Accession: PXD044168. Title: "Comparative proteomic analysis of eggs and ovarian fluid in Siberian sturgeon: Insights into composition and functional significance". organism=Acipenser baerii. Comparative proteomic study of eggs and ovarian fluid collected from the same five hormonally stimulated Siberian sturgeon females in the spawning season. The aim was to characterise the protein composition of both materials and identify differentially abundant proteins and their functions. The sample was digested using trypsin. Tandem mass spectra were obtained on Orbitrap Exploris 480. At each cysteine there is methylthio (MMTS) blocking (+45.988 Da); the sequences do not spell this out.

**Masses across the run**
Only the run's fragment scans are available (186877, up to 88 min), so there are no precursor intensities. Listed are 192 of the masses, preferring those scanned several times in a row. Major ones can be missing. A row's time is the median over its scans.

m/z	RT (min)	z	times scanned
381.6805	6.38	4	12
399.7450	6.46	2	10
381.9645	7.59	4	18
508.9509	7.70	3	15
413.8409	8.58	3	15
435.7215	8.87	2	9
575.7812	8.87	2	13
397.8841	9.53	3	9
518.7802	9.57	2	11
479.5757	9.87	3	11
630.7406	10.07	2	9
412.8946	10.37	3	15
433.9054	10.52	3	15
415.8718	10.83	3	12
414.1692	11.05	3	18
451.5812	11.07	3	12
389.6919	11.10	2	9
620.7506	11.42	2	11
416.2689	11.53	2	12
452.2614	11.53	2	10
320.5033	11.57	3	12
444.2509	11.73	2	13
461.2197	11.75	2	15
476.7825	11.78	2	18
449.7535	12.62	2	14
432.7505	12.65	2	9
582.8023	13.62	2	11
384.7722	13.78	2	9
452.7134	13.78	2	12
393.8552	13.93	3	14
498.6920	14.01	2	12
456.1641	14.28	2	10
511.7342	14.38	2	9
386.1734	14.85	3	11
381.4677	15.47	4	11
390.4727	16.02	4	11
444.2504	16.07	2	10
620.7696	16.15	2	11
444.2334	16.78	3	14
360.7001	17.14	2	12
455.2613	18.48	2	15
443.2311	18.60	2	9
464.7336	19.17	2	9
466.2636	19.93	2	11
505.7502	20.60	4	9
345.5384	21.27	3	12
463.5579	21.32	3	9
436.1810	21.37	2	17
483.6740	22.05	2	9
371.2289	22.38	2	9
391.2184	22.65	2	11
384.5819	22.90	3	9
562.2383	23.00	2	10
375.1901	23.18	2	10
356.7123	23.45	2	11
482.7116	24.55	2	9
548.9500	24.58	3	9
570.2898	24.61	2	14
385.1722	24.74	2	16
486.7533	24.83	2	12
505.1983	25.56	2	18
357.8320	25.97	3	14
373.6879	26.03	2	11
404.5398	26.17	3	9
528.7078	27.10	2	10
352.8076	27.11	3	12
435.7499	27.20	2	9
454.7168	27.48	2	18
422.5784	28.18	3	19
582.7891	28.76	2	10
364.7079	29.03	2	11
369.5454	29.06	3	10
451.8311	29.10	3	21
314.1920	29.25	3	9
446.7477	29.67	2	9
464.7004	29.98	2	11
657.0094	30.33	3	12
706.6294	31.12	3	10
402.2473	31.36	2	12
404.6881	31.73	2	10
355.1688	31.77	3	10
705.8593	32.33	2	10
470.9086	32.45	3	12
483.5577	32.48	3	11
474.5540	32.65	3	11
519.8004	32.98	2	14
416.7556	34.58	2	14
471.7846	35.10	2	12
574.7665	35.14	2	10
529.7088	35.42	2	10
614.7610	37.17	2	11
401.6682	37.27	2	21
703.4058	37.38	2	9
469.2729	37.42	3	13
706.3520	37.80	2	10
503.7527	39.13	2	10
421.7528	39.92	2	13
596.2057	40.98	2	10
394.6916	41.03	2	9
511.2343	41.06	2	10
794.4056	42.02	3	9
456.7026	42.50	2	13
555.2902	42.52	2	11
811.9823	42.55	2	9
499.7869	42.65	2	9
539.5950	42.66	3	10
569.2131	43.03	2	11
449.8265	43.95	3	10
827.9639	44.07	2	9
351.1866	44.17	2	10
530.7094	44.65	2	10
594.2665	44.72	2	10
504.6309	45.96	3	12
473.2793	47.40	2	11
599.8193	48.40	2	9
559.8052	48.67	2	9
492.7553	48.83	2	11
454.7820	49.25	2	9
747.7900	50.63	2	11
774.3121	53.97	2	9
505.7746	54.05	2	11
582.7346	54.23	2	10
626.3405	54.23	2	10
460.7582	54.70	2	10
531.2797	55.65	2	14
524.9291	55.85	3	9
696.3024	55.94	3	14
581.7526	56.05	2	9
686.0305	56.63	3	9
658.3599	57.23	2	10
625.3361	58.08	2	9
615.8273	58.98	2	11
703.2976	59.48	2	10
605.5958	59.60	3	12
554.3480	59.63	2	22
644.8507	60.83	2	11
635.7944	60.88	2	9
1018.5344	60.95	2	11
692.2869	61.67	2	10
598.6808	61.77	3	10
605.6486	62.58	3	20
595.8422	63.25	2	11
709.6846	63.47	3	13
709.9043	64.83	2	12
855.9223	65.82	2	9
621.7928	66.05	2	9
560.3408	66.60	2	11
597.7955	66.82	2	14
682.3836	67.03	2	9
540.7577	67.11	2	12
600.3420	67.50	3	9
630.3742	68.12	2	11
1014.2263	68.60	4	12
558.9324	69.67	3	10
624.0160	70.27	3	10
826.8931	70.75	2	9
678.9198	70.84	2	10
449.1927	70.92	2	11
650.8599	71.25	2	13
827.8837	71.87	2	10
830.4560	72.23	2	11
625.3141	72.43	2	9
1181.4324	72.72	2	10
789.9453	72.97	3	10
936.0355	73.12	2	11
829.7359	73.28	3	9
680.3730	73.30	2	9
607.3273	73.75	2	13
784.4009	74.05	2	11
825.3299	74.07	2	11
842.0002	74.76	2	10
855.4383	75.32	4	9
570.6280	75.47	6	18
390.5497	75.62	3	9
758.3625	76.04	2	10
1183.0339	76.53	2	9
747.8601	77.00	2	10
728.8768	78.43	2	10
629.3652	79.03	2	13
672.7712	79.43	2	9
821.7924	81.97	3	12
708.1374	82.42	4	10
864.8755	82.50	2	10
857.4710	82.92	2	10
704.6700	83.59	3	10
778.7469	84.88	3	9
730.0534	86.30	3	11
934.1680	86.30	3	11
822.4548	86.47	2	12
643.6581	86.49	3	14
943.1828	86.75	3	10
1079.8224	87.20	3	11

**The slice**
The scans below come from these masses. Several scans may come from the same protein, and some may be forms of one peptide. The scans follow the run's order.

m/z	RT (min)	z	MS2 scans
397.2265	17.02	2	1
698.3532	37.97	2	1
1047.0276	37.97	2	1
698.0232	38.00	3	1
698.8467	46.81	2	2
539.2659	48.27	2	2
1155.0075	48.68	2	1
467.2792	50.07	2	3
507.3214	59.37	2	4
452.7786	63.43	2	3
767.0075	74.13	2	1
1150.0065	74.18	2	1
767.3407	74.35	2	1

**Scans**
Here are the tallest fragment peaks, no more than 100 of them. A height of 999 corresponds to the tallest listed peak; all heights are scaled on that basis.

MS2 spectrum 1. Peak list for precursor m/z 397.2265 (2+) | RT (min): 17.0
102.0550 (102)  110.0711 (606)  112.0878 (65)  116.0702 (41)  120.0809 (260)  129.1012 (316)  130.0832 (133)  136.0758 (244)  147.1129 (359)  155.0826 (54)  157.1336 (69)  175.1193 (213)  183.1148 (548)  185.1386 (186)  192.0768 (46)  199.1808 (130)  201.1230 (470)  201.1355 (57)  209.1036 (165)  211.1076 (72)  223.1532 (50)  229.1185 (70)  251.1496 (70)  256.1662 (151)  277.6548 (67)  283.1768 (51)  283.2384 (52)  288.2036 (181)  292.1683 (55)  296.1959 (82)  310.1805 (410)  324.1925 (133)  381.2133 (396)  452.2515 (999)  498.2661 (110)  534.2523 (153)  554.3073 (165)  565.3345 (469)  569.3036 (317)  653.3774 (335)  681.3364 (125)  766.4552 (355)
Peak annotations: 147.1129 y1 +K, 381.2133 y3 +AY, 452.2515 y4 +A, 565.3345 y5 +I, 229.1185 b2 +EV, 129.1012 y1-H2O, 292.1683 y2-H2O, 211.1076 b2-H2O, 324.1925 b3-H2O, 102.0550 a1, 201.1230 a2, 256.1662 IAA internal, 136.0758 imm. Y
Proposed peptides:
- EVIAAYK (confidence 95%)
Protein: Annexin (EOD39_12750, A0A444UKB2, Acipenser ruthenus)

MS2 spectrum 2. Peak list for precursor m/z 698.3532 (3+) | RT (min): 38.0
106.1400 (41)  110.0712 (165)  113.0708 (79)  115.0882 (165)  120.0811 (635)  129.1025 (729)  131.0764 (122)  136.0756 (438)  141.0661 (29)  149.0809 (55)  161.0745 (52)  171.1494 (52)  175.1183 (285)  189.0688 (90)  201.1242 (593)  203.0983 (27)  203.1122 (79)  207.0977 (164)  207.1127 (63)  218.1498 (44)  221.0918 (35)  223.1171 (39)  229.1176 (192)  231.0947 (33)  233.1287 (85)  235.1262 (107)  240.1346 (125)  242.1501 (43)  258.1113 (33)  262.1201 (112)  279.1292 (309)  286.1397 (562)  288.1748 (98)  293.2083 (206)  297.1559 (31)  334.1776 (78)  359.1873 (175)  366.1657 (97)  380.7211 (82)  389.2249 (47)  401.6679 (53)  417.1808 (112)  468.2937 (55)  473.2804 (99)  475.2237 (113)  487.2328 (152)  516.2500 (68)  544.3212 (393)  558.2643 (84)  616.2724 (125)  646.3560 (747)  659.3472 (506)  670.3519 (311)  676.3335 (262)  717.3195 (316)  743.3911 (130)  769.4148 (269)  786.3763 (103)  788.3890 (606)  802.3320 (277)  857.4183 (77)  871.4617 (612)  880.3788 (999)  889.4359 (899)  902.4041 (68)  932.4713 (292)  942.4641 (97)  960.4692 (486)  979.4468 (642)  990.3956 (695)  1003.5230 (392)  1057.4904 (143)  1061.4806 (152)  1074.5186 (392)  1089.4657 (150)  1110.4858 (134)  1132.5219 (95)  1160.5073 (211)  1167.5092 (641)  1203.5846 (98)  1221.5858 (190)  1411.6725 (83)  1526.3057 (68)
Peak annotations: 175.1183 y1 +R, 473.2804 y4 +NAL, 544.3212 y5 +A, 659.3472 y6 +D, 788.3890 y7 +E, 889.4359 y8 +T, 960.4692 y9 +A, 1074.5186 y10 +N, 1221.5858 y11 +F, 242.1501 b5++, 646.3560 b6 +Y, 871.4617 b8 +PQ, 942.4641 y9-H2O, 1057.4904 y10-NH3, 1203.5846 y11-H2O, 141.0661 b2-H2O, 240.1346 b3-H2O, 487.2328 PQFN internal, 558.2643 PQFNA internal, 120.0811 imm. F, 136.0756 imm. Y
Proposed peptides:
- GTVKPYPQFNATEDANALR selected as M+1 (confidence 99%)
Protein: Annexin (EOD39_12750, A0A444UKB2, Acipenser ruthenus)

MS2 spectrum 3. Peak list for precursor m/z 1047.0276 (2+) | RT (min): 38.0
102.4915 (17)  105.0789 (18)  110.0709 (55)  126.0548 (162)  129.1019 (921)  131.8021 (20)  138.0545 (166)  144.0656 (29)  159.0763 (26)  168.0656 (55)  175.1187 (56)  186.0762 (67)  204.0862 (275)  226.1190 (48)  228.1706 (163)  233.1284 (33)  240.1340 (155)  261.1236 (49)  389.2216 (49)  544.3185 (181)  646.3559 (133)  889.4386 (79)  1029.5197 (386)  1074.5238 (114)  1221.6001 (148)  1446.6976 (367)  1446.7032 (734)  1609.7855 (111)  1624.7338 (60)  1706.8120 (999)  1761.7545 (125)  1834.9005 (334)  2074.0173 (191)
Peak annotations: 175.1187 y1 +R, 544.3185 y5, 889.4386 y8 +TED, 1074.5238 y10 +NA, 1446.6976 y13 +PQF, 1706.8120 y15 +PY, 1834.9005 y16 +K, 159.0763 b2 +GT, 646.3559 b6, 240.1340 b3-H2O, 226.1190 PQ internal, 228.1706 VK internal, 233.1284 PY-CO internal, 261.1236 PY internal, 389.2216 KPY internal
Proposed peptides:
- GTVKPYPQFNATEDANALR selected as M+1 (confidence 99%)
Protein: Annexin (EOD39_12750, A0A444UKB2, Acipenser ruthenus)

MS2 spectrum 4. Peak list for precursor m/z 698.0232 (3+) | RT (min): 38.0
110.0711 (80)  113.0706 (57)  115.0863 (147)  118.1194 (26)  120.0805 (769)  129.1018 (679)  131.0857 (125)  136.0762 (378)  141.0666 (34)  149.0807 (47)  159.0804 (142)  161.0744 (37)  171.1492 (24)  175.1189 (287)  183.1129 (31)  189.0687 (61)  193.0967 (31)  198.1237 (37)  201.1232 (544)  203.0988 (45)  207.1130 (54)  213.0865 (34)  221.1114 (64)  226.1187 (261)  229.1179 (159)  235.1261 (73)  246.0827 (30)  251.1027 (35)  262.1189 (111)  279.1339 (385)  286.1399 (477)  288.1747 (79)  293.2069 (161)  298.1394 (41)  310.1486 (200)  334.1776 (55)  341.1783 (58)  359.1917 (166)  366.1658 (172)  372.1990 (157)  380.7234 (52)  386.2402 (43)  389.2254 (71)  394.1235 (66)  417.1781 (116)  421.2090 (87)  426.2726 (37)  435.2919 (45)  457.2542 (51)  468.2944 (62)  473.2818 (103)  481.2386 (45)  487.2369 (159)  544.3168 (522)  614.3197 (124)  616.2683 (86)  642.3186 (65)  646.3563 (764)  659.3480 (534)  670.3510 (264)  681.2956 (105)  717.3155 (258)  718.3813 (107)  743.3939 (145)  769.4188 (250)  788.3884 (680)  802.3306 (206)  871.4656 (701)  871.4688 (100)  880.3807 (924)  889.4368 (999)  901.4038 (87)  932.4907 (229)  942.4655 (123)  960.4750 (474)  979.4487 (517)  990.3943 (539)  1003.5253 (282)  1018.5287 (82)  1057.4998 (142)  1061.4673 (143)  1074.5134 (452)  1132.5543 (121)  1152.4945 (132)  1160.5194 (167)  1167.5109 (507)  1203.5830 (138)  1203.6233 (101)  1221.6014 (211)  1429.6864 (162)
Peak annotations: 175.1189 y1 +R, 473.2818 y4 +NAL, 544.3168 y5 +A, 659.3480 y6 +D, 788.3884 y7 +E, 889.4368 y8 +T, 960.4750 y9 +A, 1074.5134 y10 +N, 386.2402 b4, 646.3563 b6 +PY, 871.4688 b8 +PQ, 1018.5287 b9 +F, 1203.6233 b11 +NA, 642.3186 y6-NH3, 942.4655 y9-H2O, 1057.4998 y10-NH3, 1203.5830 y11-H2O, 1429.6864 y13-NH3, 141.0666 b2-H2O, 426.2726 TVKP internal, 120.0805 imm. F, 136.0762 imm. Y
Proposed peptides:
- GTVKPYPQFNATEDANALR (confidence 99%)
Protein: Annexin (EOD39_12750, A0A444UKB2, Acipenser ruthenus)

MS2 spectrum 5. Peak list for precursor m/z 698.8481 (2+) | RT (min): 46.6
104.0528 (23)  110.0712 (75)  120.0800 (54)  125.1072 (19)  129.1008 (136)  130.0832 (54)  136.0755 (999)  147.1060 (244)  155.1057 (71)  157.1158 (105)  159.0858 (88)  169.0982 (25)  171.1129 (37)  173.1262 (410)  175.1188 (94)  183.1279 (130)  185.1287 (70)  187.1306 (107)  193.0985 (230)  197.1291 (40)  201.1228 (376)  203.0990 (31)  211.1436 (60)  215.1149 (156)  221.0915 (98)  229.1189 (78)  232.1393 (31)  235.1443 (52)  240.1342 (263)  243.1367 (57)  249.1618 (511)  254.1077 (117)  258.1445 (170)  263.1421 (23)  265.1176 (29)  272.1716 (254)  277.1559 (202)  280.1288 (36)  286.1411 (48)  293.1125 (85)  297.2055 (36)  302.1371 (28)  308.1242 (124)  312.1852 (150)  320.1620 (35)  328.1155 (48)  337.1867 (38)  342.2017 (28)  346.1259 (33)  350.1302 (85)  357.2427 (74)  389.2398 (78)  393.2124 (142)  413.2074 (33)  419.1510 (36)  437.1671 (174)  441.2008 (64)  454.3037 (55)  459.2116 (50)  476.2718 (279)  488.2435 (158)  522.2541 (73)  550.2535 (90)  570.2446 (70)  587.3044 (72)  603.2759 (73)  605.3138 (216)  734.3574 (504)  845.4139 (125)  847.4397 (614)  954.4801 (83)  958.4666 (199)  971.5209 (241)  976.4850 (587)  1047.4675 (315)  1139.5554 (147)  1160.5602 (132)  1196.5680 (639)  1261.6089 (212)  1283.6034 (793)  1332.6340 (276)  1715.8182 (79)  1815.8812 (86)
Peak annotations: 389.2398 y3 +IEK, 476.2718 y4 +S, 605.3138 y5 +E, 734.3574 y6 +E, 847.4397 y7 +I, 976.4850 y8 +E, 1139.5554 y9 +Y, 1196.5680 y10 +G, 1283.6034 y11 +S, 201.1228 b2 +IS, 258.1445 b3 +G, 550.2535 b5 +YE, 129.1008 y1-H2O, 587.3044 y5-H2O, 958.4666 y8-H2O, 240.1342 b3-H2O, 173.1262 a2, 522.2541 a5, 193.0985 GY-CO internal, 221.0915 GY internal, 265.1176 YE-CO internal, 293.1125 YE internal, 308.1242 SGY internal, 328.1155 EES-H2O internal, 346.1259 EES internal, 437.1671 SGYE internal, 459.2116 IEES internal, 136.0755 imm. Y
Proposed peptides:
- ISGYEIEESIEK (confidence 99%)
Protein: Annexin (EOD39_12750, A0A444UKB2, Acipenser ruthenus)

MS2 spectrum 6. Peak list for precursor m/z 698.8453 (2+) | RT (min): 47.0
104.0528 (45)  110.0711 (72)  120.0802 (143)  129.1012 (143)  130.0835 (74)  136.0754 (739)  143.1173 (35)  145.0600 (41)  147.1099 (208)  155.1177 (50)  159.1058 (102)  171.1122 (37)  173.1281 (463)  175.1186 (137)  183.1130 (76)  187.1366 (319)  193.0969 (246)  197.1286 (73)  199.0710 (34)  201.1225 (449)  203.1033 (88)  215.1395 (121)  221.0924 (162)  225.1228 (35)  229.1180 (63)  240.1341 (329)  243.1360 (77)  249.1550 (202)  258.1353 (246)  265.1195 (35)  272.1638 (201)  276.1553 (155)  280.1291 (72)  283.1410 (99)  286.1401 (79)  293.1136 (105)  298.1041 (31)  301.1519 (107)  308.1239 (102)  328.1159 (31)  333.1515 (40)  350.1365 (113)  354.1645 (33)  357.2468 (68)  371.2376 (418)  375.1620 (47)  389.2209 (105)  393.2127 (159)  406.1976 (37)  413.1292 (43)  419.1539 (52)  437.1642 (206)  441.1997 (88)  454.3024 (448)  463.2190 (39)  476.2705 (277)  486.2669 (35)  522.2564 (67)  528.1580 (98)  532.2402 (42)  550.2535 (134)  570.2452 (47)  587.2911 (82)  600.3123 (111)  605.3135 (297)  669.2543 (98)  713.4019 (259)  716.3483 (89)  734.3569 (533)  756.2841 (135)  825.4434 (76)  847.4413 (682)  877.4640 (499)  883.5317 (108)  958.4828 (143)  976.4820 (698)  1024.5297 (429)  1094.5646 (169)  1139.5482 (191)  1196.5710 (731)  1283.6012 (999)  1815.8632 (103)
Same precursor as scan 5 and at about the same time. Shared peaks include scan 5's y4, y5, y6, y7, y8, y9, y10 and y11.
Peak annotations: 276.1553 y2 +EK, 476.2705 y4 +SI, 605.3135 y5 +E, 734.3569 y6 +E, 847.4413 y7 +I, 976.4820 y8 +E, 1139.5482 y9 +Y, 1196.5710 y10 +G, 1283.6012 y11 +S, 201.1225 b2 +IS, 550.2535 b5 +GYE, 129.1012 y1-H2O, 716.3483 y6-H2O, 183.1130 b2-H2O, 240.1341 b3-H2O, 532.2402 b5-H2O, 173.1281 a2, 522.2564 a5, 145.0600 SG internal, 193.0969 GY-CO internal, 215.1395 EI-CO internal, 221.0924 GY internal, 225.1228 EI-H2O internal, 243.1360 EI internal, 265.1195 YE-CO internal, 293.1136 YE internal, 308.1239 SGY internal, 350.1365 GYE internal, 406.1976 YEI internal, 437.1642 SGYE internal, 463.2190 GYEI internal, 136.0754 imm. Y
Proposed peptides:
- ISGYEIEESIEK (confidence 99%)
Protein: Annexin (EOD39_12750, A0A444UKB2, Acipenser ruthenus)

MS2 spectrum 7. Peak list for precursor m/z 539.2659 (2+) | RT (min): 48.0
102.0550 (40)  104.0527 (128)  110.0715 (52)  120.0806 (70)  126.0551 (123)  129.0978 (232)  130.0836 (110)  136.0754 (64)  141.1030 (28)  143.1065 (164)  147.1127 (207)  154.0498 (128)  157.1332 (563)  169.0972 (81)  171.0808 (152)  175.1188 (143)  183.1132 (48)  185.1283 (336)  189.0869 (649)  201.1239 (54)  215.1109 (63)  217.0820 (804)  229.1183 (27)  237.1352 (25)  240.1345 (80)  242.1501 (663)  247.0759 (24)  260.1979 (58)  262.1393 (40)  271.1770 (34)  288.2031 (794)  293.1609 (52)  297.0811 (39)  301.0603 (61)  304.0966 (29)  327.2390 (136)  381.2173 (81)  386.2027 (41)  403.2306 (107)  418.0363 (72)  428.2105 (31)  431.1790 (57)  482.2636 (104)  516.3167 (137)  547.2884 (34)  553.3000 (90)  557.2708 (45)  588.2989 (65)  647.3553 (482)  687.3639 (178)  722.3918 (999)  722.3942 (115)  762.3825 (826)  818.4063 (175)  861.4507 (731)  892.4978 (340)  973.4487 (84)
Peak annotations: 175.1188 y1 +R, 288.2031 y2 +I, 403.2306 y3 +D, 516.3167 y4 +L, 647.3553 y5 +M, 762.3825 y6 +D, 861.4507 y7 +V, 217.0820 b2 +SE, 431.1790 b4 +VD, 271.1770 y2-NH3, 386.2027 y3-NH3, 189.0869 a2, 201.1239 EV-CO internal, 229.1183 EV internal, 247.0759 DM internal, 102.0550 imm. E, 104.0527 imm. M
Proposed peptides:
- SEVDMLDIR (confidence 99%)
Protein: a variant or close relative of Annexin (EOD39_12750, A0A444UKB2, Acipenser ruthenus)

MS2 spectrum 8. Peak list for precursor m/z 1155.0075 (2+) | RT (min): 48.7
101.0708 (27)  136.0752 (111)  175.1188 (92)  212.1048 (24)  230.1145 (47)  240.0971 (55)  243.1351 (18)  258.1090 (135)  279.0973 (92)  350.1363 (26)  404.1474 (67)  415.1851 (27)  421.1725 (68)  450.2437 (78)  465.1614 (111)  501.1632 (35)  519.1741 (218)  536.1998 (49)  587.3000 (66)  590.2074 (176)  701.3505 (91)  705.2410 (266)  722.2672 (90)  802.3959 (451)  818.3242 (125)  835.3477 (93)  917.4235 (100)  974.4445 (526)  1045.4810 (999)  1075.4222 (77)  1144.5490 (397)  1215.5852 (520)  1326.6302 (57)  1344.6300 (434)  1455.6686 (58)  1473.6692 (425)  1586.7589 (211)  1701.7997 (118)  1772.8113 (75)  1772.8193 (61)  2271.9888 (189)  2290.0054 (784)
Peak annotations: 175.1188 y1 +R, 450.2437 y3 +FQ, 587.3000 y4 +H, 701.3505 y6 +GG, 802.3959 y7 +T, 917.4235 y8 +D, 974.4445 y9 +G, 1045.4810 y10 +A, 1144.5490 y11 +V, 1215.5852 y12 +A, 1344.6300 y13 +E, 1473.6692 y14 +E, 1586.7589 y15 +L, 1772.8193 y17 +AD, 258.1090 b2 +QE, 421.1725 b3 +Y, 536.1998 b4 +D, 722.2672 b6 +AD, 835.3477 b7 +L, 1326.6302 y13-H2O, 1455.6686 y14-H2O, 240.0971 b2-H2O, 404.1474 b3-NH3, 519.1741 b4-NH3, 590.2074 b5-NH3, 705.2410 b6-NH3, 818.3242 b7-NH3, 1075.4222 b9-H2O, 101.0708 a1, 230.1145 a2, 243.1351 LE internal, 279.0973 YD internal, 350.1363 YDA internal, 415.1851 DADL internal, 465.1614 YDAD internal, 136.0752 imm. Y
Proposed peptides:
- QEYDADLEEAVAGDTGGHFQR selected as M+1 (confidence 99%)
Protein: Annexin (EOD39_12750, A0A444UKB2, Acipenser ruthenus)

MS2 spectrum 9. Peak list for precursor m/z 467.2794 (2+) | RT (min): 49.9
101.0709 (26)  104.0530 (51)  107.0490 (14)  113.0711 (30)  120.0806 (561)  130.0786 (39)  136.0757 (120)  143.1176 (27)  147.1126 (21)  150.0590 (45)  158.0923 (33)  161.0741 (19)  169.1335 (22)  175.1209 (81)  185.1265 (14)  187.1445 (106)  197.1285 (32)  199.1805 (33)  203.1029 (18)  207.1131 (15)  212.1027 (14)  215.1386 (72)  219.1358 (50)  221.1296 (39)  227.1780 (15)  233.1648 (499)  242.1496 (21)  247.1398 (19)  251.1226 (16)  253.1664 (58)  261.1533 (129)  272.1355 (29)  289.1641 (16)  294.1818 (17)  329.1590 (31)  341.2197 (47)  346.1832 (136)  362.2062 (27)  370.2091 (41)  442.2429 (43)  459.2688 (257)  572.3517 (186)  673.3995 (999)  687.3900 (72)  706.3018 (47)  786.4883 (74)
Peak annotations: 175.1209 y1 +R, 289.1641 y2 +N, 346.1832 y3 +G, 459.2688 y4 +L, 572.3517 y5 +I, 673.3995 y6 +T, 786.4883 y7 +I, 362.2062 b3 +FIT, 158.0923 y1-NH3, 272.1355 y2-NH3, 329.1590 y3-NH3, 442.2429 y4-NH3, 233.1648 a2, 187.1445 IT-CO internal, 197.1285 IT-H2O internal, 199.1805 IL-CO internal, 215.1386 IT internal, 227.1780 IL internal, 120.0806 imm. F
Proposed peptides:
- FITILGNR (confidence 99%)
Protein: Annexin (EOD39_12750, A0A444UKB2, Acipenser ruthenus)

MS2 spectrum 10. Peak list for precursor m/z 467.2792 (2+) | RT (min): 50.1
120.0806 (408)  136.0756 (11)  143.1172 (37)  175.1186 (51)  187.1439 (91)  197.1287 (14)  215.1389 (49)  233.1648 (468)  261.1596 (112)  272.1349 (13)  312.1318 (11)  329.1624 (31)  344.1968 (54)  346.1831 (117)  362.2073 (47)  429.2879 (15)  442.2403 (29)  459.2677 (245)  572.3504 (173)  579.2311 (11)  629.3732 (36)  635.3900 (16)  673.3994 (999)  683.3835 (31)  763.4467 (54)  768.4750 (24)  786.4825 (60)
The same precursor as scan 9 and at about the same time. Recurring here: scan 9's b3, y1, y3, y4, y5, y6 and y7.
Peak annotations: 175.1186 y1 +R, 346.1831 y3 +GN, 459.2677 y4 +L, 572.3504 y5 +I, 673.3994 y6 +T, 786.4825 y7 +I, 261.1596 b2 +FI, 362.2073 b3 +T, 272.1349 y2-NH3, 442.2403 y4-NH3, 768.4750 y7-H2O, 344.1968 b3-H2O, 233.1648 a2, 187.1439 IT-CO internal, 197.1287 IT-H2O internal, 215.1389 IT internal, 120.0806 imm. F
Proposed peptides:
- FITILGNR (confidence 99%)
Protein: Annexin (EOD39_12750, A0A444UKB2, Acipenser ruthenus)

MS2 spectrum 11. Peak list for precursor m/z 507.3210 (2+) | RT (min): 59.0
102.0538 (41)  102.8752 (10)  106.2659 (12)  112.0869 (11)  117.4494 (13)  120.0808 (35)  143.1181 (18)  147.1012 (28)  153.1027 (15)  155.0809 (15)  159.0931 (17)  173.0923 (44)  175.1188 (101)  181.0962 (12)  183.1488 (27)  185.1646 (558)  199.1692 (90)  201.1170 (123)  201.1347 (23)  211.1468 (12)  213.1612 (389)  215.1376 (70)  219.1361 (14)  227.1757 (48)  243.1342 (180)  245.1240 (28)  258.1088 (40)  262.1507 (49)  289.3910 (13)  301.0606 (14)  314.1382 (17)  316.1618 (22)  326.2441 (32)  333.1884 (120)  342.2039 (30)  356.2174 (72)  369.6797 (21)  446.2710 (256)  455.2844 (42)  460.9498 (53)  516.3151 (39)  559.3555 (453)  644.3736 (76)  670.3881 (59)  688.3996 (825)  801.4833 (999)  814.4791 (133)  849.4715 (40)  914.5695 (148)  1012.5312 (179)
Peak annotations: 175.1188 y1 +R, 262.1507 y2 +S, 333.1884 y3 +A, 446.2710 y4 +L, 559.3555 y5 +I, 688.3996 y6 +E, 801.4833 y7 +I, 914.5695 y8 +L, 213.1612 b2 +VL, 326.2441 b3 +I, 455.2844 b4 +E, 245.1240 y2-NH3, 316.1618 y3-NH3, 670.3881 y6-H2O, 185.1646 a2, 215.1376 IE-CO internal, 227.1757 LI internal, 243.1342 IE internal, 356.2174 LIE internal, 102.0538 imm. E, 112.0869 imm. R-NH3
Proposed peptides:
- VLIEILASR (confidence 99%)
Protein: Annexin (EOD39_12750, A0A444UKB2, Acipenser ruthenus)

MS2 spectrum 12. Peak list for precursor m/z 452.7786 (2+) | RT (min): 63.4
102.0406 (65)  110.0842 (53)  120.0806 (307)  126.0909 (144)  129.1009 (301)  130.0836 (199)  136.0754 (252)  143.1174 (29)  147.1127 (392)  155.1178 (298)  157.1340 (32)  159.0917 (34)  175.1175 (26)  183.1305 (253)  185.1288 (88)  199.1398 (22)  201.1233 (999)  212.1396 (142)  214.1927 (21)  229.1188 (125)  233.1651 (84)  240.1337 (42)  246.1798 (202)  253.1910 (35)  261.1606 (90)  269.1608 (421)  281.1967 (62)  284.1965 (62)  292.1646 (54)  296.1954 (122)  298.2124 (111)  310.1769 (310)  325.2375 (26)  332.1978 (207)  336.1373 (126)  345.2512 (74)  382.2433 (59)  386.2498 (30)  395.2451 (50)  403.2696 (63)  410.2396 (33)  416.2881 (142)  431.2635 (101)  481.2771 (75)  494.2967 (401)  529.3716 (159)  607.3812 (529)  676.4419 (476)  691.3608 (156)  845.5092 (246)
Peak annotations: 147.1127 y1 +K, 246.1798 y2 +V, 345.2512 y3 +V, 416.2881 y4 +A, 529.3716 y5 +L, 676.4419 y6 +F, 229.1188 b2 +DL, 129.1009 y1-H2O, 201.1233 a2, 284.1965 LAV internal, 332.1978 FLA internal, 431.2635 FLAV internal, 120.0806 imm. F
Proposed peptides:
- DLFLAVVK (confidence 99%)
Protein: Annexin (EOD39_12750, A0A444UKB2, Acipenser ruthenus)

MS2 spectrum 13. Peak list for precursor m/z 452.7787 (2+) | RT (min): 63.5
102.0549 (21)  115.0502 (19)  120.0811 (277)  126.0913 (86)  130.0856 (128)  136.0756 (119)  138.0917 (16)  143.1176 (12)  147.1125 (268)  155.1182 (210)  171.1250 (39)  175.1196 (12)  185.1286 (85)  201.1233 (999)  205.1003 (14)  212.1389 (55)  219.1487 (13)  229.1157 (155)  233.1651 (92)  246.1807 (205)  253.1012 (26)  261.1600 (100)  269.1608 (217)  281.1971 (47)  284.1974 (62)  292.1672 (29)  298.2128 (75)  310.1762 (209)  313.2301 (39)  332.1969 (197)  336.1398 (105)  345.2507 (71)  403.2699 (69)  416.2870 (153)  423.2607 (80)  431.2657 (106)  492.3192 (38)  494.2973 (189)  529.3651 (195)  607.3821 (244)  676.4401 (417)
The same precursor as scan 12 and at about the same time. The peaks in common include scan 12's b2, y1, y2, y3, y4, y5 and y6.
Peak annotations: 147.1125 y1 +K, 246.1807 y2 +V, 345.2507 y3 +V, 416.2870 y4 +A, 529.3651 y5 +L, 676.4401 y6 +F, 229.1157 b2 +DL, 130.0856 y1-NH3, 201.1233 a2, 185.1286 LA internal, 233.1651 LF-CO internal, 261.1600 LF internal, 284.1974 LAV internal, 332.1969 FLA internal, 431.2657 FLAV internal, 120.0811 imm. F
Proposed peptides:
- DLFLAVVK (confidence 99%)
Protein: Annexin (EOD39_12750, A0A444UKB2, Acipenser ruthenus)

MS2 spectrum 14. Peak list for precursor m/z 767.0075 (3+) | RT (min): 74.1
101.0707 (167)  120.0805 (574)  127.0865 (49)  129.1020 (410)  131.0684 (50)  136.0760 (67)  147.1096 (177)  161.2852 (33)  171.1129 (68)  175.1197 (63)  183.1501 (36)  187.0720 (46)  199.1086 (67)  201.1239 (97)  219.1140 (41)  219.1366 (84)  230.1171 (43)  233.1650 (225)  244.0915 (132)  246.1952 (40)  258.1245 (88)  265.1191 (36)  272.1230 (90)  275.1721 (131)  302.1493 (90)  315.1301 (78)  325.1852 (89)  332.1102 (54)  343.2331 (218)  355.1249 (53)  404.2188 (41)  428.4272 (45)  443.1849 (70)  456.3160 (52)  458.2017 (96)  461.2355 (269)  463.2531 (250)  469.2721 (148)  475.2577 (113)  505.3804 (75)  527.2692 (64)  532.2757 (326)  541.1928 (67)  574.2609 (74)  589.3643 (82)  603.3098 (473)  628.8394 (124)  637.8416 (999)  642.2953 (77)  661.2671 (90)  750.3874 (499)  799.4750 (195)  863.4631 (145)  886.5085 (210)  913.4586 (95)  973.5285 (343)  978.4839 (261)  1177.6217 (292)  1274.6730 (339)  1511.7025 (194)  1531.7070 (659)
Peak annotations: 275.1721 y2 +QK, 404.2188 y3 +E, 461.2355 y4 +G, 532.2757 y5 +A, 603.3098 y6 +A, 750.3874 y7 +F, 863.4631 y8 +L, 978.4839 y9 +D, 272.1230 b3 +GVD, 258.1245 y5-NH3++, 1531.7070 y14-NH3, 129.1020 a2, 315.1301 QDA internal, 332.1102 DES internal, 101.0707 imm. Q, 120.0805 imm. F
Proposed peptides:
- GVDESCIQQDAQDLFAAGEQK selected as M+1 (confidence 90%)
Protein: Annexin (EOD39_12750, A0A444UKB2, Acipenser ruthenus)

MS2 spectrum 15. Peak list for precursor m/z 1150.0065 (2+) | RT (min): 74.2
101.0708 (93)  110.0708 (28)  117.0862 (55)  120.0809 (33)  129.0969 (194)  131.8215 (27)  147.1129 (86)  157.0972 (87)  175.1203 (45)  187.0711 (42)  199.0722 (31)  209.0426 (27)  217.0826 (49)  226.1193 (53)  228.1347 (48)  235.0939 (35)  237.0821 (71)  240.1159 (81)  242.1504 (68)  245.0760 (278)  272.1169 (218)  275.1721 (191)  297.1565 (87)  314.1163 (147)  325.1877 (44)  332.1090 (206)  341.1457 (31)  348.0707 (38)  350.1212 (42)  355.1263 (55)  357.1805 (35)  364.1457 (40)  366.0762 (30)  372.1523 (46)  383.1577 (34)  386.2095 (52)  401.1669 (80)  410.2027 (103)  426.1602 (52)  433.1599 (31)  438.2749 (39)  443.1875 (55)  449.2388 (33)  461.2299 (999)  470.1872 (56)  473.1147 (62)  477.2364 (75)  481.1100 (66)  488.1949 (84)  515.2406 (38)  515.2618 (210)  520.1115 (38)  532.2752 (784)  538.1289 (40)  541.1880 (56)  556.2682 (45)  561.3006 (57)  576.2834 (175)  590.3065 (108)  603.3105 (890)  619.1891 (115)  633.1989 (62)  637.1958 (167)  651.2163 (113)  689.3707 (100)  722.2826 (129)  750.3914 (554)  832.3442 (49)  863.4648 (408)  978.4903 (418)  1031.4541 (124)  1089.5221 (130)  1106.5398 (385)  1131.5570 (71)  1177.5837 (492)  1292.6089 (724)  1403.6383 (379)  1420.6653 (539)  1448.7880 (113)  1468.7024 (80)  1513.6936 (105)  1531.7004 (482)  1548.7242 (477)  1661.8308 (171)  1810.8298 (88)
Peak annotations: 147.1129 y1 +K, 275.1721 y2 +Q, 461.2299 y4 +GE, 532.2752 y5 +A, 603.3105 y6 +A, 750.3914 y7 +F, 863.4648 y8 +L, 978.4903 y9 +D, 1106.5398 y10 +Q, 1177.5837 y11 +A, 1292.6089 y12 +D, 1420.6653 y13 +Q, 1548.7242 y14 +Q, 1661.8308 y15 +I, 1810.8298 y16 +C, 157.0972 b2 +GV, 401.1669 b4 +DE, 488.1949 b5 +S, 637.1958 b6 +C, 386.2095 y3-H2O, 515.2406 y5-NH3, 1089.5221 y10-NH3, 1403.6383 y13-NH3, 1531.7004 y14-NH3, 383.1577 b4-H2O, 470.1872 b5-H2O, 619.1891 b6-H2O, 187.0711 DA internal, 199.0722 ES-H2O internal, 217.0826 ES internal, 242.1504 IQ internal, 245.0760 DE internal, 332.1090 DES internal, 348.0707 ESC-H2O internal, 350.1212 SCI internal, 366.0762 ESC internal, 372.1523 QQD internal, 443.1875 QQDA internal, 101.0708 imm. Q, 120.0809 imm. F
Proposed peptides:
- GVDESCIQQDAQDLFAAGEQK selected as M+1 (confidence 99%)
Protein: Annexin (EOD39_12750, A0A444UKB2, Acipenser ruthenus)

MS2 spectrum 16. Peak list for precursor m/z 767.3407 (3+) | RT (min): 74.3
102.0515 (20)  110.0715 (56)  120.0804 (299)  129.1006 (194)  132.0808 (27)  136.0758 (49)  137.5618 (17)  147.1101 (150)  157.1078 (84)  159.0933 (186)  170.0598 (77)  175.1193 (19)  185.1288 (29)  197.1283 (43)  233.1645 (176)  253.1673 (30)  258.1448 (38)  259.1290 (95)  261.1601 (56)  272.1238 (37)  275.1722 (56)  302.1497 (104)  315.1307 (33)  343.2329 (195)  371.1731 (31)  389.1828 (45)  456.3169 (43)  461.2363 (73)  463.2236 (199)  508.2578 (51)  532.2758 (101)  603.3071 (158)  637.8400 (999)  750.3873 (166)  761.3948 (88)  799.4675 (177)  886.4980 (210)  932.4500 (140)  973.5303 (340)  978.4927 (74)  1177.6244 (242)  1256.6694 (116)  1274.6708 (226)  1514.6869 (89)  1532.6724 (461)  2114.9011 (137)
Peak annotations: 147.1101 y1 +K, 275.1722 y2 +Q, 461.2363 y4 +GE, 532.2758 y5 +A, 603.3071 y6 +A, 750.3873 y7 +F, 978.4927 y9 +DL, 272.1238 b3 +GVD, 258.1448 y2-NH3, 129.1006 a2, 315.1307 QDA internal, 120.0804 imm. F
Proposed peptides:
- GVDESCIQQDAQDLFAAGEQK selected as M+2 (confidence 90%)
Protein: Annexin (EOD39_12750, A0A444UKB2, Acipenser ruthenus)

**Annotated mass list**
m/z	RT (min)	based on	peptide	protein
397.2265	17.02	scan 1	EVIAAYK	Annexin (A0A444UKB2)
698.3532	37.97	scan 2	GTVKPYPQFNATEDANALR selected as M+1	Annexin (A0A444UKB2)
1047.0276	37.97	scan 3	GTVKPYPQFNATEDANALR selected as M+1	Annexin (A0A444UKB2)
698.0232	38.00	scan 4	GTVKPYPQFNATEDANALR	Annexin (A0A444UKB2)
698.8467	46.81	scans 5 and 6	ISGYEIEESIEK	Annexin (A0A444UKB2)
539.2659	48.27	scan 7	SEVDMLDIR	a variant or close relative of Annexin (A0A444UKB2)
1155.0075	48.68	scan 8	QEYDADLEEAVAGDTGGHFQR selected as M+1	Annexin (A0A444UKB2)
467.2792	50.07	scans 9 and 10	FITILGNR	Annexin (A0A444UKB2)
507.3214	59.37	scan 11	VLIEILASR	Annexin (A0A444UKB2)
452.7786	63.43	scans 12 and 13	DLFLAVVK	Annexin (A0A444UKB2)
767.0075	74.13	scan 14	GVDESCIQQDAQDLFAAGEQK selected as M+1	Annexin (A0A444UKB2)
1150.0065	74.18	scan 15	GVDESCIQQDAQDLFAAGEQK selected as M+1	Annexin (A0A444UKB2)
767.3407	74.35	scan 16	GVDESCIQQDAQDLFAAGEQK selected as M+2	Annexin (A0A444UKB2)

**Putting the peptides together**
- Scans 1, 2, 3, 4, 5, 6, 7, 8, 9, 10, 11, 12, 13, 14, 15 and 16: 9 peptides of Annexin (EOD39_12750, A0A444UKB2, Acipenser ruthenus) or of its close relatives.